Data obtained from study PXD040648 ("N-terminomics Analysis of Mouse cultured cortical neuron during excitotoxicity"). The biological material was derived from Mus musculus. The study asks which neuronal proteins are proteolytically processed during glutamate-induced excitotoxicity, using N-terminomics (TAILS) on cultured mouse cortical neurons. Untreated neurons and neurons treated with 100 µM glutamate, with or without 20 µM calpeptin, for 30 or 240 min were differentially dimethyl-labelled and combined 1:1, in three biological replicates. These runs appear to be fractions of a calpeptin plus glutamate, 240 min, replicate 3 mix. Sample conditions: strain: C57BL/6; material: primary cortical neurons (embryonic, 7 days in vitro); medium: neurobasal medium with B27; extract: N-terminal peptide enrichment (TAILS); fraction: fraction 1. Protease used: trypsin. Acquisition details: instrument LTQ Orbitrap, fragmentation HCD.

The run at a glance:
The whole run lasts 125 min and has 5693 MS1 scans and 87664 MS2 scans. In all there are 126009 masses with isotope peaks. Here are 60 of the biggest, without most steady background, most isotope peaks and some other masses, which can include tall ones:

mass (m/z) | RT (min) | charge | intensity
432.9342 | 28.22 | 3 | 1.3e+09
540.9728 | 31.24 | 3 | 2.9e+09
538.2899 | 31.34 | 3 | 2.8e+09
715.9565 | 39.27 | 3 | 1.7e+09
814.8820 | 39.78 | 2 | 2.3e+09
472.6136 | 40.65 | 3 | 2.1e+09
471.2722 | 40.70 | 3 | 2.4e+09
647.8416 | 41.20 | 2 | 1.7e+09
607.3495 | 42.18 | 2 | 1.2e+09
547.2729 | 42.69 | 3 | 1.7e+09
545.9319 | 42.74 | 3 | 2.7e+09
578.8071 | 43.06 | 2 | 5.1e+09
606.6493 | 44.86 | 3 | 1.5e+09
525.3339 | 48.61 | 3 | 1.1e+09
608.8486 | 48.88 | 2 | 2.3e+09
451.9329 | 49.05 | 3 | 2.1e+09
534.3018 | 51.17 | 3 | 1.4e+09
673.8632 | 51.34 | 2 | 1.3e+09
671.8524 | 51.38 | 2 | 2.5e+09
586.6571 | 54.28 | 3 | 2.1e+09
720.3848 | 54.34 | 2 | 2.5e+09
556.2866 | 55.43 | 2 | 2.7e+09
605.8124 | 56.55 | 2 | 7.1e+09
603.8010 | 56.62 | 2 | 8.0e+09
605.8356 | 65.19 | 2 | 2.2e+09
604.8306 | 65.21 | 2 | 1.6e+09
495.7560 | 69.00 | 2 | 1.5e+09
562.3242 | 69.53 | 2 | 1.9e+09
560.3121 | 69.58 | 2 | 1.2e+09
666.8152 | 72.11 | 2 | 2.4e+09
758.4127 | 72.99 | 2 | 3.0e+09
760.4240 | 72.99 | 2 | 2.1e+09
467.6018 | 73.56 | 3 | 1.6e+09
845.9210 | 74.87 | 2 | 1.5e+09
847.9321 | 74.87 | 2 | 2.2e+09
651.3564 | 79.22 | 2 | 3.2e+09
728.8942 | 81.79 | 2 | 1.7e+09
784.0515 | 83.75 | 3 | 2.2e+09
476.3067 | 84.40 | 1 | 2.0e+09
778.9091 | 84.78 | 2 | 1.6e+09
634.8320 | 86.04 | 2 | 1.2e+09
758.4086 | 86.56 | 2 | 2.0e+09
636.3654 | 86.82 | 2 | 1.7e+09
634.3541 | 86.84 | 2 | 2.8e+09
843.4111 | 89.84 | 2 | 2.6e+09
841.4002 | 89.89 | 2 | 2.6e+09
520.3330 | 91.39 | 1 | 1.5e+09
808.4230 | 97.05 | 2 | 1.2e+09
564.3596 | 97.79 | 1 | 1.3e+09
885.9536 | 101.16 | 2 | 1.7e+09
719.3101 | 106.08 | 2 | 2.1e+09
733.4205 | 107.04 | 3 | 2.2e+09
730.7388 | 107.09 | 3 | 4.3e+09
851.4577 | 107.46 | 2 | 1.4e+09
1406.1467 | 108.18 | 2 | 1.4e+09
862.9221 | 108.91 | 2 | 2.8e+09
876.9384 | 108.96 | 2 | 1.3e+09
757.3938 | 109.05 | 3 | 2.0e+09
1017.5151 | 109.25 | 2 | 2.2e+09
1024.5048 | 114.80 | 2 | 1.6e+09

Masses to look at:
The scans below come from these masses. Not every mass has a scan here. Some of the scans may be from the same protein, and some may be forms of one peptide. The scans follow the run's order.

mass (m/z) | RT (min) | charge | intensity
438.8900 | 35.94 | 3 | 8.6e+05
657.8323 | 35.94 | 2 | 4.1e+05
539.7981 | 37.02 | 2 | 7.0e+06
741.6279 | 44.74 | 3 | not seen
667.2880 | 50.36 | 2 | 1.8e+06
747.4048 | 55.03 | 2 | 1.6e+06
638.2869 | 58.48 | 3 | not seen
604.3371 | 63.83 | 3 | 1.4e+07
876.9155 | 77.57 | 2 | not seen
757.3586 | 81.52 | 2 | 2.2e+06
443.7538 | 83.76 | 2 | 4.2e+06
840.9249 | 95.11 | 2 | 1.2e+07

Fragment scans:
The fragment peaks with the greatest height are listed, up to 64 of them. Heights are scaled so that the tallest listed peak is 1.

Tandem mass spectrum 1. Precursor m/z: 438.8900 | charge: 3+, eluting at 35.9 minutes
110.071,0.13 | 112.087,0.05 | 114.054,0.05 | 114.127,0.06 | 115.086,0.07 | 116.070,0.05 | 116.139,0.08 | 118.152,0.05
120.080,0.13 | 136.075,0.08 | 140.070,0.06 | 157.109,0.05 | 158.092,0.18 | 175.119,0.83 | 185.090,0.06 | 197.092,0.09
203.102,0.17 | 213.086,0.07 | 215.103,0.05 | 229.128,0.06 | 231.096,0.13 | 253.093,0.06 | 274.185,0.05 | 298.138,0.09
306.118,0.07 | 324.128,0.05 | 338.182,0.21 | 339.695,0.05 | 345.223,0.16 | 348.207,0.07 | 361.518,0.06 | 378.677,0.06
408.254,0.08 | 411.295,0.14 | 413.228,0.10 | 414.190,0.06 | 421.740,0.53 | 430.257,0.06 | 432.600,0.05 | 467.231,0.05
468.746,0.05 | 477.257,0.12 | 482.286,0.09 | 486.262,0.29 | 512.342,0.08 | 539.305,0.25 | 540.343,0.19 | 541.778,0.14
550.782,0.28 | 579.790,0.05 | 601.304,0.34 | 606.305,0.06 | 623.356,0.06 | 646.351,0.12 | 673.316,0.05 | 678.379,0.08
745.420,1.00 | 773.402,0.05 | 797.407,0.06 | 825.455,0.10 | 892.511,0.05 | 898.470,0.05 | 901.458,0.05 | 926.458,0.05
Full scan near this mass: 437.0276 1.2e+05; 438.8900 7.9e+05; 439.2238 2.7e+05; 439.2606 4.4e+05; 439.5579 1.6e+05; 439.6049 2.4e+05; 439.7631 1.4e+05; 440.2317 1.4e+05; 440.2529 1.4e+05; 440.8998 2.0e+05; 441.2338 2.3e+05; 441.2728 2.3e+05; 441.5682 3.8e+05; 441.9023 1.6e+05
Leading candidate: [Acetyl]-ATEEFRGHAVR
Match confidence: 99%
Runners-up: none found
Peak identities: 175.119 -> y1; 274.185 -> y2; 345.223 -> y3; 482.286 -> y4; 539.305 -> y5; 348.207 -> y6^2; 421.740 -> y7^2; 486.262 -> y8^2; 550.782 -> y9^2; 601.304 -> y10^2; 114.054 -> b1; 215.103 -> b2; 157.109 -> y1-18; 158.092 -> y1-17; 678.379 -> y6-17; 339.695 -> y6-17^2; 825.455 -> y7-17; 413.228 -> y7-17^2; 477.257 -> y8-18^2; 541.778 -> y9-18^2; 197.092 -> b2-18; 203.102 -> internal-TE-28; 213.086 -> internal-TE-18; 231.096 -> internal-TE; 110.071 -> H immonium; 112.087 -> R-17 immonium; 120.080 -> F immonium

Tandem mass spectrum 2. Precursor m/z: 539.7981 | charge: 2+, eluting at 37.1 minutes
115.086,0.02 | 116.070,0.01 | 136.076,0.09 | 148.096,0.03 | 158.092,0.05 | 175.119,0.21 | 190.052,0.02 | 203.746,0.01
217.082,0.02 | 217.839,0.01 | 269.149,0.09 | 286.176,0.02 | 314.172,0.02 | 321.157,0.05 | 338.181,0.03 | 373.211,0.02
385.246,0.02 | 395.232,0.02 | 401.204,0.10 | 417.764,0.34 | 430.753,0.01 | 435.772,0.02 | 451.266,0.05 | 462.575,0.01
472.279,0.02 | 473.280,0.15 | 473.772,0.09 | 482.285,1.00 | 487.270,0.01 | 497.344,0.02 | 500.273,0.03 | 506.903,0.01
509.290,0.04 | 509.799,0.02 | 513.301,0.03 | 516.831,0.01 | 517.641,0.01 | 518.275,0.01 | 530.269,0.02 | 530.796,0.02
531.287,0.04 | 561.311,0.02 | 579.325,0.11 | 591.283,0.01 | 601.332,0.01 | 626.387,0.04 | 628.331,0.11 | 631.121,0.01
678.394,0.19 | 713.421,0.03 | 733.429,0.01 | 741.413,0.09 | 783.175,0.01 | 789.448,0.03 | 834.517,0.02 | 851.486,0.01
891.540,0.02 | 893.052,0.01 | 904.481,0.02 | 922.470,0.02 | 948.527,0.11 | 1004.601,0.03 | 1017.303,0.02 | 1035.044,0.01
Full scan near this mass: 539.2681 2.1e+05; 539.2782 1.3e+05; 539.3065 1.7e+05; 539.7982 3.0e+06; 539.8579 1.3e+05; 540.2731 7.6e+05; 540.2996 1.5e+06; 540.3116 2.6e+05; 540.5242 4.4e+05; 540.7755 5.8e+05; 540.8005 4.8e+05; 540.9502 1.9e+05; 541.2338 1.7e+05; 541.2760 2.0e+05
Leading candidate: DEK[Dimethyl]VQLYR
Match confidence: 90%
Runners-up: none found
Peak identities: 175.119 -> y1; 338.181 -> y2; 451.266 -> y3; 579.325 -> y4; 678.394 -> y5; 834.517 -> y6; 417.764 -> y6^2; 482.285 -> y7^2; 401.204 -> b3; 500.273 -> b4; 628.331 -> b5; 741.413 -> b6; 904.481 -> b7; 158.092 -> y1-17; 321.157 -> y2-17; 561.311 -> y4-18; 473.280 -> y7-18^2; 473.772 -> y7-17^2; 217.082 -> a2; 373.211 -> a3; 472.279 -> a4; 713.421 -> a6; 530.796 -> prec-18^2; 531.287 -> prec-17^2; 286.176 -> internal-EK[Dimethyl]; 385.246 -> internal-EK[Dimethyl]V; 497.344 -> internal-K[Dimethyl]VQL; 513.301 -> internal-EK[Dimethyl]VQ; 136.076 -> Y immonium

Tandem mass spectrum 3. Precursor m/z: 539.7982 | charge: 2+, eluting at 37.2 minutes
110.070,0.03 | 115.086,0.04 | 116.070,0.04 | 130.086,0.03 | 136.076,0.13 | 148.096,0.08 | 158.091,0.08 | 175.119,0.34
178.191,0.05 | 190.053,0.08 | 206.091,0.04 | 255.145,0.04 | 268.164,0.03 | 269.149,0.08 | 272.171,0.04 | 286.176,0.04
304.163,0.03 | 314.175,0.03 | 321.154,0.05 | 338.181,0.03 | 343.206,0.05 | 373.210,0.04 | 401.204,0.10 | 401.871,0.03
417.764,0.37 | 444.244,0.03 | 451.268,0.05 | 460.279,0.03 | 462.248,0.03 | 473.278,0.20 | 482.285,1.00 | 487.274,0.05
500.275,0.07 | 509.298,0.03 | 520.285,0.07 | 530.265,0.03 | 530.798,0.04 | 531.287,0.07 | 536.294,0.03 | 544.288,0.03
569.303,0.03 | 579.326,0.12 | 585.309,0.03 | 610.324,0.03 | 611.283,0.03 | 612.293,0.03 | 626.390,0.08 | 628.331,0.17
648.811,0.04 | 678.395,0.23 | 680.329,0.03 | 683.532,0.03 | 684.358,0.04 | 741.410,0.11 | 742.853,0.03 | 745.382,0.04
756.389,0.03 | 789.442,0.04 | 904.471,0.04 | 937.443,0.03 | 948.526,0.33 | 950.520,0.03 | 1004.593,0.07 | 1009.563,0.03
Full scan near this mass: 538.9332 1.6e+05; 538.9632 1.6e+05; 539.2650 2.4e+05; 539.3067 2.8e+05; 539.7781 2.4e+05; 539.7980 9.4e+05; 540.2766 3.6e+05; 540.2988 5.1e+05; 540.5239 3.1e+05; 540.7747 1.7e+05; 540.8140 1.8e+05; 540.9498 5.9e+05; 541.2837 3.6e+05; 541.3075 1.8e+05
Leading candidate: no peptide assigned

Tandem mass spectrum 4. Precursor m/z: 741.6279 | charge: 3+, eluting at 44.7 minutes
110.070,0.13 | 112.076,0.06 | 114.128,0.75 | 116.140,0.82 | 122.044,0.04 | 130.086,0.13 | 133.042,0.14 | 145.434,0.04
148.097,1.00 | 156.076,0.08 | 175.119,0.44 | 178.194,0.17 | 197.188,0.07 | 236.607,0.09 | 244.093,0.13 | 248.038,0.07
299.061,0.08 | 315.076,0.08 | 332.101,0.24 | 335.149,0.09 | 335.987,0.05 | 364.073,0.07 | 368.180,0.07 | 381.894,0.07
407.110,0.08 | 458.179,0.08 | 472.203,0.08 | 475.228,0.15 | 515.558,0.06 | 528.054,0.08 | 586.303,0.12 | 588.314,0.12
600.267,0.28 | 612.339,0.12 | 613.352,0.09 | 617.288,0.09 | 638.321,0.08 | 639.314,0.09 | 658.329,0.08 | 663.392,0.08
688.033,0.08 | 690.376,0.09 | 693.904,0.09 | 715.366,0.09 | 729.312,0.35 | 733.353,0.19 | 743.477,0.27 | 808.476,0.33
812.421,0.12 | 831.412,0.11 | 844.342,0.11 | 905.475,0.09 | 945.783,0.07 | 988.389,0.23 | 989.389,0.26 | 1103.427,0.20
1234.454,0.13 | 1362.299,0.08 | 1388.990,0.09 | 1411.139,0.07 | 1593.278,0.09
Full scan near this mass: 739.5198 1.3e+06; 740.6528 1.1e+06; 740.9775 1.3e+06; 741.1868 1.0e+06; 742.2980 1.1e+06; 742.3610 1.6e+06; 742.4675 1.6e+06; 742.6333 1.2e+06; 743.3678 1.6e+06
Leading candidate: [Dimethyl]-LC[Carbamidomethyl]NGIQDC[Carbamidomethyl]MDGSDEGAHC[Carbamidomethyl]R
Match confidence: 90%
Runners-up: none found
Peak identities: 175.119 -> y1; 335.149 -> y2; 472.203 -> y3; 236.607 -> y3^2; 600.267 -> y5; 729.312 -> y6; 844.342 -> y7; 988.389 -> y9; 1103.427 -> y10; 1234.454 -> y11; 586.303 -> b5; 114.128 -> a1; 332.101 -> internal-C[Carbamidomethyl]NG; 110.070 -> H immonium; 133.042 -> C(cam) immonium; 989.389 -> y9 M+1

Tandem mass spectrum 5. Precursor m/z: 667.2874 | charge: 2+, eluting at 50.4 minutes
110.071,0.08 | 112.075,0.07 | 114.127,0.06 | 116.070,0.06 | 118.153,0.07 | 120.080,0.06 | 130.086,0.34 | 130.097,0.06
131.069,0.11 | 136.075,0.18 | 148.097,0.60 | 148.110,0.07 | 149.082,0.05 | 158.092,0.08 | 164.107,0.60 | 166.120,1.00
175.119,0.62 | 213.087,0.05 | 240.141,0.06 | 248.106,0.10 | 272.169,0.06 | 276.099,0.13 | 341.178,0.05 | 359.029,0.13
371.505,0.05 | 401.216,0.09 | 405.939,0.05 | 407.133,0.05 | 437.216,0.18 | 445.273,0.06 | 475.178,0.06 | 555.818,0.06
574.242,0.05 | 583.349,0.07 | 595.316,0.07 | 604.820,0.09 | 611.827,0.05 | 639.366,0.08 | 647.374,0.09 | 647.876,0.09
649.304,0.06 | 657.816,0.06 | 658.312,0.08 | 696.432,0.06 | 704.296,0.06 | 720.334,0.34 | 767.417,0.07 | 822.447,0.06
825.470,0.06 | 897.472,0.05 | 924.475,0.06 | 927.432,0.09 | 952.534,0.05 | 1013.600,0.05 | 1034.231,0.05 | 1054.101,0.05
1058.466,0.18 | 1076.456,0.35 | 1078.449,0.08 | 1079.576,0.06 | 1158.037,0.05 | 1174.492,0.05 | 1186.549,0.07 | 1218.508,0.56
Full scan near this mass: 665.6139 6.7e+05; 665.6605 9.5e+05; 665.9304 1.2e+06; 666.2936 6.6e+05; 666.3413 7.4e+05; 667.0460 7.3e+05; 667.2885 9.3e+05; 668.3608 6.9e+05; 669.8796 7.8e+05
Leading candidate: [Dimethyl]-SC[Carbamidomethyl]MC[Carbamidomethyl]TAGYSLR
Match confidence: 90%
Runners-up: none found
Peak identities: 175.119 -> y1; 595.316 -> y5; 767.417 -> y7; 927.432 -> y8; 1058.466 -> y9; 1218.508 -> y10; 116.070 -> b1; 276.099 -> b2; 158.092 -> y1-17; 248.106 -> a2; 136.075 -> Y immonium

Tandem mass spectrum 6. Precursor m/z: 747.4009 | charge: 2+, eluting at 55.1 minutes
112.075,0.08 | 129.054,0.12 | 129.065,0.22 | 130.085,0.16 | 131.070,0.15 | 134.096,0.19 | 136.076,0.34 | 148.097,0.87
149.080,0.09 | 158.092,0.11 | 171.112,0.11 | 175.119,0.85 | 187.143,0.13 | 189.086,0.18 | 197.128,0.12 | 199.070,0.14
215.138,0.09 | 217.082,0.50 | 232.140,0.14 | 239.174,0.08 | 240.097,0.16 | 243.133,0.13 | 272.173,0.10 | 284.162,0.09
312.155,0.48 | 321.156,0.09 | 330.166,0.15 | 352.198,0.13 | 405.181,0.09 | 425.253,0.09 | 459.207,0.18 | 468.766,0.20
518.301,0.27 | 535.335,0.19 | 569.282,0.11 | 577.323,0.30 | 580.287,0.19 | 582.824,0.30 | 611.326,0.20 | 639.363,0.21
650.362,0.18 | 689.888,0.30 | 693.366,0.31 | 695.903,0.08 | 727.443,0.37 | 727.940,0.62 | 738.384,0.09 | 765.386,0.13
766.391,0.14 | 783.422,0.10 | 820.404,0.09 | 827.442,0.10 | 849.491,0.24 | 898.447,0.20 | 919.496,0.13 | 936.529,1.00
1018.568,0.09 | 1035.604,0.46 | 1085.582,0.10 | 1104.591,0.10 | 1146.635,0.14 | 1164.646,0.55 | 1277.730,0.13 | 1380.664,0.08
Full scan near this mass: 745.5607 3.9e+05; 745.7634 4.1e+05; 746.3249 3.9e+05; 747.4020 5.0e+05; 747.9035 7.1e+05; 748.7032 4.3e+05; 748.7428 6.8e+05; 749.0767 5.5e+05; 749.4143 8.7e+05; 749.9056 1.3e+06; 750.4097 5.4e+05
Leading candidate: DTIEVSK[Dimethyl]LNGAYR
Match confidence: 90%
Runners-up: none found
Peak identities: 175.119 -> y1; 580.287 -> y5; 693.366 -> y6; 849.491 -> y7; 425.253 -> y7^2; 936.529 -> y8; 468.766 -> y8^2; 1035.604 -> y9; 518.301 -> y9^2; 1164.646 -> y10; 582.824 -> y10^2; 1277.730 -> y11; 639.363 -> y11^2; 689.888 -> y12^2; 217.082 -> b2; 330.166 -> b3; 459.207 -> b4; 1085.582 -> b10; 158.092 -> y1-17; 321.156 -> y2-17; 919.496 -> y8-17; 1018.568 -> y9-17; 1146.635 -> y10-18; 199.070 -> b2-18; 312.155 -> b3-18; 783.422 -> b7-18; 189.086 -> a2; 129.065 -> internal-GA; 187.143 -> internal-TI-28; 197.128 -> internal-TI-18; 215.138 -> internal-TI; 243.133 -> internal-IE; 136.076 -> Y immonium

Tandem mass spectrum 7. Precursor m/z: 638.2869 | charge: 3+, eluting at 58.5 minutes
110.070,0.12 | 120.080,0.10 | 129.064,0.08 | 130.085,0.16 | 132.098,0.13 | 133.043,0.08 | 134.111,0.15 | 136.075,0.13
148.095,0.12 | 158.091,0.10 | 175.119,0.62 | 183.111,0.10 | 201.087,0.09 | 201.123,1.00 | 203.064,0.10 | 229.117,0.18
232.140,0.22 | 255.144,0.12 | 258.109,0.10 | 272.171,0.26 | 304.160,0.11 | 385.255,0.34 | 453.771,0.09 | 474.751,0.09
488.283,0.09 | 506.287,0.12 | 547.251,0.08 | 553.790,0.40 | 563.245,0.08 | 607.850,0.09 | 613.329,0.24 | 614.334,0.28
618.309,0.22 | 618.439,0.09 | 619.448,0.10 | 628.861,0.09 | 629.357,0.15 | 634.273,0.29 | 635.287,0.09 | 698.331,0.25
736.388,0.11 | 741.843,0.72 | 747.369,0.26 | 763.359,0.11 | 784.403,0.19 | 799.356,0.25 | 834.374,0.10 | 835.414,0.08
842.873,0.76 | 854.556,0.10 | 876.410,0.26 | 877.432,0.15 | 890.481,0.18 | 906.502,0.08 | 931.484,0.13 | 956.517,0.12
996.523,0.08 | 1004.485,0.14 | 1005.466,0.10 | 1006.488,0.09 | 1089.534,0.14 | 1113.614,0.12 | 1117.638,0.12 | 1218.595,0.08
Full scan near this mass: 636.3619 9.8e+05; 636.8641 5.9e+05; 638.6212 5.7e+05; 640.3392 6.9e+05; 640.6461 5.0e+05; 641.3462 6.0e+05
Leading candidate: DLSDSC[Carbamidomethyl]EGTFGGGRLEGR
Match confidence: 99%
Runners-up: none found
Peak identities: 175.119 -> y1; 232.140 -> y2; 474.751 -> y9^2; 553.790 -> y11^2; 618.309 -> y12^2; 698.331 -> y13^2; 741.843 -> y14^2; 799.356 -> y15^2; 842.873 -> y16^2; 229.117 -> b2; 158.091 -> y1-17; 784.403 -> y8-17; 931.484 -> y9-17; 1089.534 -> y11-17; 1218.595 -> y12-17; 201.123 -> a2; 120.080 -> F immonium; 133.043 -> C(cam) immonium

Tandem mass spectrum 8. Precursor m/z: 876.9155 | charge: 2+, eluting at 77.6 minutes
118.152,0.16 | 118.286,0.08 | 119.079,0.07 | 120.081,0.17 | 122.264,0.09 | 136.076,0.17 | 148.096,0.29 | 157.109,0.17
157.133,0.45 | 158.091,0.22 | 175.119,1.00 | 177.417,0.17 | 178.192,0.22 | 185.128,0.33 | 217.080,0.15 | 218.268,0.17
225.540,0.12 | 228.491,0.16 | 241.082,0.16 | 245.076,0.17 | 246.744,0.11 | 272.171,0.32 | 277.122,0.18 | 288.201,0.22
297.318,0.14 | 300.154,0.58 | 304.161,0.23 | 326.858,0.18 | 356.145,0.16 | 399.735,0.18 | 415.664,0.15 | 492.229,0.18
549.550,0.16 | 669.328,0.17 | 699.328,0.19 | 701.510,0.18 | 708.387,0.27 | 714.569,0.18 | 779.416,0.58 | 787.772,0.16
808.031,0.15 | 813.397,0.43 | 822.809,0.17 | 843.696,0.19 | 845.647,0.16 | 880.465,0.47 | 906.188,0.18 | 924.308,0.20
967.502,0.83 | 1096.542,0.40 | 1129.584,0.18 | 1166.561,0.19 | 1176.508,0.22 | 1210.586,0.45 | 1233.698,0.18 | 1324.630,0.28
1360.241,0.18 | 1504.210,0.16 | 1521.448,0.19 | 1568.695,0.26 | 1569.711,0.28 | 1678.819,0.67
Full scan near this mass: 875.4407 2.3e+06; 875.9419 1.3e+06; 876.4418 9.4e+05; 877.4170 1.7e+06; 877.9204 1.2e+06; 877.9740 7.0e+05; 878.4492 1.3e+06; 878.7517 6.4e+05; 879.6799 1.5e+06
Leading candidate: AIDENNESTAC[Carbamidomethyl]FLIR
Match confidence: 99%
Runners-up: none found
Peak identities: 175.119 -> y1; 288.201 -> y2; 708.387 -> y5; 779.416 -> y6; 880.465 -> y7; 967.502 -> y8; 1096.542 -> y9; 1210.586 -> y10; 1324.630 -> y11; 1568.695 -> y13; 185.128 -> b2; 300.154 -> b3; 157.109 -> y1-18; 158.091 -> y1-17; 157.133 -> a2; 217.080 -> internal-ES; 245.076 -> internal-DE; 492.229 -> internal-AC[Carbamidomethyl]FL; 120.081 -> F immonium; 1569.711 -> y13 M+1

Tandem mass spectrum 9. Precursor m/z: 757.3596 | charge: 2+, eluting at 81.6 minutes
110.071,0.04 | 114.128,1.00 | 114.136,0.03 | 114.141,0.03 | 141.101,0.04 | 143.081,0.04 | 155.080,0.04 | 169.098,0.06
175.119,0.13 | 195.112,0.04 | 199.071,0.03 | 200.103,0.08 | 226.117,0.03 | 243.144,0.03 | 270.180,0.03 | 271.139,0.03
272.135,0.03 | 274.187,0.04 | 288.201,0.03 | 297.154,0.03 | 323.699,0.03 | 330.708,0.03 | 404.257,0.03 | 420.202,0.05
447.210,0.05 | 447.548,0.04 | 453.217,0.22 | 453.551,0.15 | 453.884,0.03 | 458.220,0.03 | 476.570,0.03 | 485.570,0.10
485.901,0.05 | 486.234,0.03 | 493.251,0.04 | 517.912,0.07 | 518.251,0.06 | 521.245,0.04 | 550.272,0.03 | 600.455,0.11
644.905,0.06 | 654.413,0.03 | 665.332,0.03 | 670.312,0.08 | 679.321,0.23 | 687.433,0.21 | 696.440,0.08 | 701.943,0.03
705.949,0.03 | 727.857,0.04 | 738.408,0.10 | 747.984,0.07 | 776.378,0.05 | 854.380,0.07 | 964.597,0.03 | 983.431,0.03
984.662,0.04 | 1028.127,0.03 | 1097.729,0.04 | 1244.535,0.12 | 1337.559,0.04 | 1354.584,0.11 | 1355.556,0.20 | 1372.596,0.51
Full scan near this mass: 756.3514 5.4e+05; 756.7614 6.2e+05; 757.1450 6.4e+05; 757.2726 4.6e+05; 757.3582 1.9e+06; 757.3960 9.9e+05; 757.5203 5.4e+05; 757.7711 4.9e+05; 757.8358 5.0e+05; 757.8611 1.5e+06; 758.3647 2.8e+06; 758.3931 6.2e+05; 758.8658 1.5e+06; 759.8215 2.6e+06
Leading candidate: [Dimethyl]-IQFNESFAEMNR
Match confidence: 90%
Runners-up: none found
Peak identities: 175.119 -> y1; 420.202 -> y3; 854.380 -> y7; 983.431 -> y8; 1244.535 -> y10; 1372.596 -> y11; 270.180 -> b2; 272.135 -> y2-17; 1354.584 -> y11-18; 1355.556 -> y11-17; 114.128 -> a1

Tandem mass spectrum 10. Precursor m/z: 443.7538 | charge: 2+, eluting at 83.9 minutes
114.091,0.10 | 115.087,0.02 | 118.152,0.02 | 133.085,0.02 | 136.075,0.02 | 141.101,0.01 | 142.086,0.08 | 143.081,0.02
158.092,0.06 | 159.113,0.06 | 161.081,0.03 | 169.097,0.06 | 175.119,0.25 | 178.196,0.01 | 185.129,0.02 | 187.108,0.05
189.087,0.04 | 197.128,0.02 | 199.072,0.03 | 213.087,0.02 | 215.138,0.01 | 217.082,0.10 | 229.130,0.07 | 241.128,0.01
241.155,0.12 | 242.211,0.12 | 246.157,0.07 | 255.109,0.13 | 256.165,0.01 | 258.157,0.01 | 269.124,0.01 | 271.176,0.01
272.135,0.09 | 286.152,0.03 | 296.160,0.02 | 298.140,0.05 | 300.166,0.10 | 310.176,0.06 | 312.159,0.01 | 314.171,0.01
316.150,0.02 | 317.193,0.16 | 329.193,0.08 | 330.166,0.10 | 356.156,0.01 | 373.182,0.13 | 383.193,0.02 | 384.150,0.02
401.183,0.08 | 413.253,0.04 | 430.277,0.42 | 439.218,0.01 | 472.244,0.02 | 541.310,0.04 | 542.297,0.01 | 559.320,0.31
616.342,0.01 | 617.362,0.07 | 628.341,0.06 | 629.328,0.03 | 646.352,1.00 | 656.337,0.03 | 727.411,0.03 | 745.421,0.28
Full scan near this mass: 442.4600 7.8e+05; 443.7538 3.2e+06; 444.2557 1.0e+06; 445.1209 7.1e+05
Leading candidate: [Acetyl]-VVSELAAR
Match confidence: 99%
Runners-up: none found
Peak identities: 175.119 -> y1; 246.157 -> y2; 317.193 -> y3; 430.277 -> y4; 559.320 -> y5; 646.352 -> y6; 745.421 -> y7; 142.086 -> b1; 241.155 -> b2; 158.092 -> y1-17; 229.130 -> y2-17; 300.166 -> y3-17; 413.253 -> y4-17; 541.310 -> y5-18; 542.297 -> y5-17; 628.341 -> y6-18; 629.328 -> y6-17; 727.411 -> y7-18; 310.176 -> b3-18; 439.218 -> b4-18; 114.091 -> a1; 115.087 -> internal-AA-28; 143.081 -> internal-AA; 159.113 -> internal-VS-28; 169.097 -> internal-VS-18; 185.129 -> internal-LA; 187.108 -> internal-VS; 189.087 -> internal-SE-28; 199.072 -> internal-SE-18; 217.082 -> internal-SE; 256.165 -> internal-LAA; 296.160 -> internal-ELA-18; 298.140 -> internal-VSE-18; 314.171 -> internal-ELA; 316.150 -> internal-VSE; 330.166 -> internal-SEL

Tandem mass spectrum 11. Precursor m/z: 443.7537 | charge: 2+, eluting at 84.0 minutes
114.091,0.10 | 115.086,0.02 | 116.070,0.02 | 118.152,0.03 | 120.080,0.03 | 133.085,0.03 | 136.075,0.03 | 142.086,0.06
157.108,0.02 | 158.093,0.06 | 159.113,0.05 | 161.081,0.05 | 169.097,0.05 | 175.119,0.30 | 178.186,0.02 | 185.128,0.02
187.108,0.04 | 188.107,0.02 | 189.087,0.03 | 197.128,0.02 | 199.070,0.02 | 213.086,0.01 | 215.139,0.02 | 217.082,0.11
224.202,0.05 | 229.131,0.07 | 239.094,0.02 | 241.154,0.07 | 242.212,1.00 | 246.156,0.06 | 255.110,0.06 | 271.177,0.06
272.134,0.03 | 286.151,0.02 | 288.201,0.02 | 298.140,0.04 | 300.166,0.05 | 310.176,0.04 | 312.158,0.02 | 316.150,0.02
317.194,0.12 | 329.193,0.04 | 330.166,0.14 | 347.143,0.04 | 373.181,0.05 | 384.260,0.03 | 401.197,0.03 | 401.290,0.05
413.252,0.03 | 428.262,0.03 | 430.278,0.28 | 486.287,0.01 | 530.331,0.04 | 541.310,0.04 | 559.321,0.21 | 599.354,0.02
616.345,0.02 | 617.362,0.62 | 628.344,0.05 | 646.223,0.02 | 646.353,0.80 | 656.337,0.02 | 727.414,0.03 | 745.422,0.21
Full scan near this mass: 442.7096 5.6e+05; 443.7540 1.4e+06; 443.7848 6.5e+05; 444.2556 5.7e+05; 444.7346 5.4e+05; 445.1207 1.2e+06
Same precursor as scan 10 and at about the same time. The peaks in common include scan 10's b2, y1, y2, y3, y4, y5, y6 and y7.
Leading candidate: [Acetyl]-VVSELAAR
Match confidence: 99%
Runners-up: none found
Peak identities: 175.119 -> y1; 246.156 -> y2; 317.194 -> y3; 430.278 -> y4; 559.321 -> y5; 646.353 -> y6; 745.422 -> y7; 142.086 -> b1; 241.154 -> b2; 157.108 -> y1-18; 158.093 -> y1-17; 229.131 -> y2-17; 300.166 -> y3-17; 413.252 -> y4-17; 541.310 -> y5-18; 628.344 -> y6-18; 727.414 -> y7-18; 310.176 -> b3-18; 114.091 -> a1; 159.113 -> internal-VS-28; 169.097 -> internal-VS-18; 185.128 -> internal-LA; 187.108 -> internal-VS; 189.087 -> internal-SE-28; 199.070 -> internal-SE-18; 217.082 -> internal-SE; 298.140 -> internal-VSE-18; 312.158 -> internal-SEL-18; 316.150 -> internal-VSE; 330.166 -> internal-SEL

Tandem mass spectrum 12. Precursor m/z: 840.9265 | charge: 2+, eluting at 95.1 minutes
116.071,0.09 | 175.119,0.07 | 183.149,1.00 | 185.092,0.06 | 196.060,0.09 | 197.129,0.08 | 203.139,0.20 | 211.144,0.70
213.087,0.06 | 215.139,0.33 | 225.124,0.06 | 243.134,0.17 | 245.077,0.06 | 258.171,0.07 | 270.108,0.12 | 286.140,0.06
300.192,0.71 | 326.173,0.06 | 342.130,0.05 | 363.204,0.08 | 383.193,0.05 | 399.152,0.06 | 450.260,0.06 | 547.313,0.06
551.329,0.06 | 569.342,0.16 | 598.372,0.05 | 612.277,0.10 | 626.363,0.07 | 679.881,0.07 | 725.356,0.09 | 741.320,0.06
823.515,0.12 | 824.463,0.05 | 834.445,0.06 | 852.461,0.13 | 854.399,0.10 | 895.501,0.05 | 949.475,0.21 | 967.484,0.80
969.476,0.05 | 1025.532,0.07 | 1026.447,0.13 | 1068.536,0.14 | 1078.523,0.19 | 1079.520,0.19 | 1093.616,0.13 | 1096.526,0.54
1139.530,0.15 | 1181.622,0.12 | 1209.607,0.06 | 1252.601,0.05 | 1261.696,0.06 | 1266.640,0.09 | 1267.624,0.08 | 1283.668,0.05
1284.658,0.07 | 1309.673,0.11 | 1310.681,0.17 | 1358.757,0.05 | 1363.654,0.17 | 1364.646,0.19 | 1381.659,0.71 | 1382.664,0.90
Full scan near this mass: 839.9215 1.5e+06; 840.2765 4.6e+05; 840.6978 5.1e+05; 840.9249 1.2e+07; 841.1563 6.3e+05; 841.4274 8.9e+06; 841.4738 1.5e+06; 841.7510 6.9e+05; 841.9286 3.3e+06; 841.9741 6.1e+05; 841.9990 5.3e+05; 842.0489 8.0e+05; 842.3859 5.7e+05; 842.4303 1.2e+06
Leading candidate: ELLGRGPEDEIGDPLA
Match confidence: 99%
Runners-up: none found
Peak identities: 203.139 -> y2; 300.192 -> y3; 243.134 -> b2; 569.342 -> b5; 626.363 -> b6; 852.461 -> b8; 967.484 -> b9; 1096.526 -> b10; 1209.607 -> b11; 1266.640 -> b12; 1381.659 -> b13; 225.124 -> b2-18; 551.329 -> b5-18; 834.445 -> b8-18; 949.475 -> b9-18; 1078.523 -> b10-18; 1363.654 -> b13-18; 215.139 -> a2; 824.463 -> a8; 1068.536 -> a10; 1181.622 -> a11; 183.149 -> internal-PL-28; 185.092 -> internal-DP-28; 211.144 -> internal-PL; 213.087 -> internal-DP; 245.077 -> internal-ED; 270.108 -> internal-GDP; 286.140 -> internal-IGD; 326.173 -> internal-DPL; 342.130 -> internal-PED; 383.193 -> internal-IGDP; 399.152 -> internal-GPED; 1079.520 -> b10-18 M+1; 1364.646 -> b13-18 M+1; 1382.664 -> b13 M+1

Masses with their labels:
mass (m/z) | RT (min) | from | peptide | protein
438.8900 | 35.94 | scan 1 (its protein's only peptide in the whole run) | [Acetyl]-ATEEFRGHAVR | Fam219b (rests on one peptide)
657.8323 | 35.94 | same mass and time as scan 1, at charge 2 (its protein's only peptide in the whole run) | [Acetyl]-ATEEFRGHAVR | Fam219b (rests on one peptide)
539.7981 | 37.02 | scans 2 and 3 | DEK[Dimethyl]VQLYR | Cox4i1
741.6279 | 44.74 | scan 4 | [Dimethyl]-LC[Carbamidomethyl]NGIQDC[Carbamidomethyl]MDGSDEGAHC[Carbamidomethyl]R | Lrp1
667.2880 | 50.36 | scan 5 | [Dimethyl]-SC[Carbamidomethyl]MC[Carbamidomethyl]TAGYSLR | Lrp1
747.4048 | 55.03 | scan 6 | DTIEVSK[Dimethyl]LNGAYR | Lrp1
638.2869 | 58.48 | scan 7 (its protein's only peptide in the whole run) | DLSDSC[Carbamidomethyl]EGTFGGGRLEGR | Wnk2 (rests on one peptide)
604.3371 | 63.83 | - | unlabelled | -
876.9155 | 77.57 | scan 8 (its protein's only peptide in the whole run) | AIDENNESTAC[Carbamidomethyl]FLIR | Ankfy1 (rests on one peptide)
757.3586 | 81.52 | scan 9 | [Dimethyl]-IQFNESFAEMNR | Cox4i1
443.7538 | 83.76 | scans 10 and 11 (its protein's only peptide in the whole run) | [Acetyl]-VVSELAAR | Uncharacterized protein CXorf38 homolog (Q8C5K5) (rests on one peptide)
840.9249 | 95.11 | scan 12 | ELLGRGPEDEIGDPLA | Lrp1

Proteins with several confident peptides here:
- Scans 2 and 9: 2 peptides of Cytochrome c oxidase subunit 4 isoform 1, mitochondrial (Cox4i1, P19783). These scans cover residues 76-95 of its 169 residues.
- Scans 4, 5, 6 and 12: 4 peptides of Prolow-density lipoprotein receptor-related protein 1 (Lrp1, Q91ZX7). These scans cover residues 92-110, 1871-1881, 3125-3137 and 4530-4545 of its 4545 residues.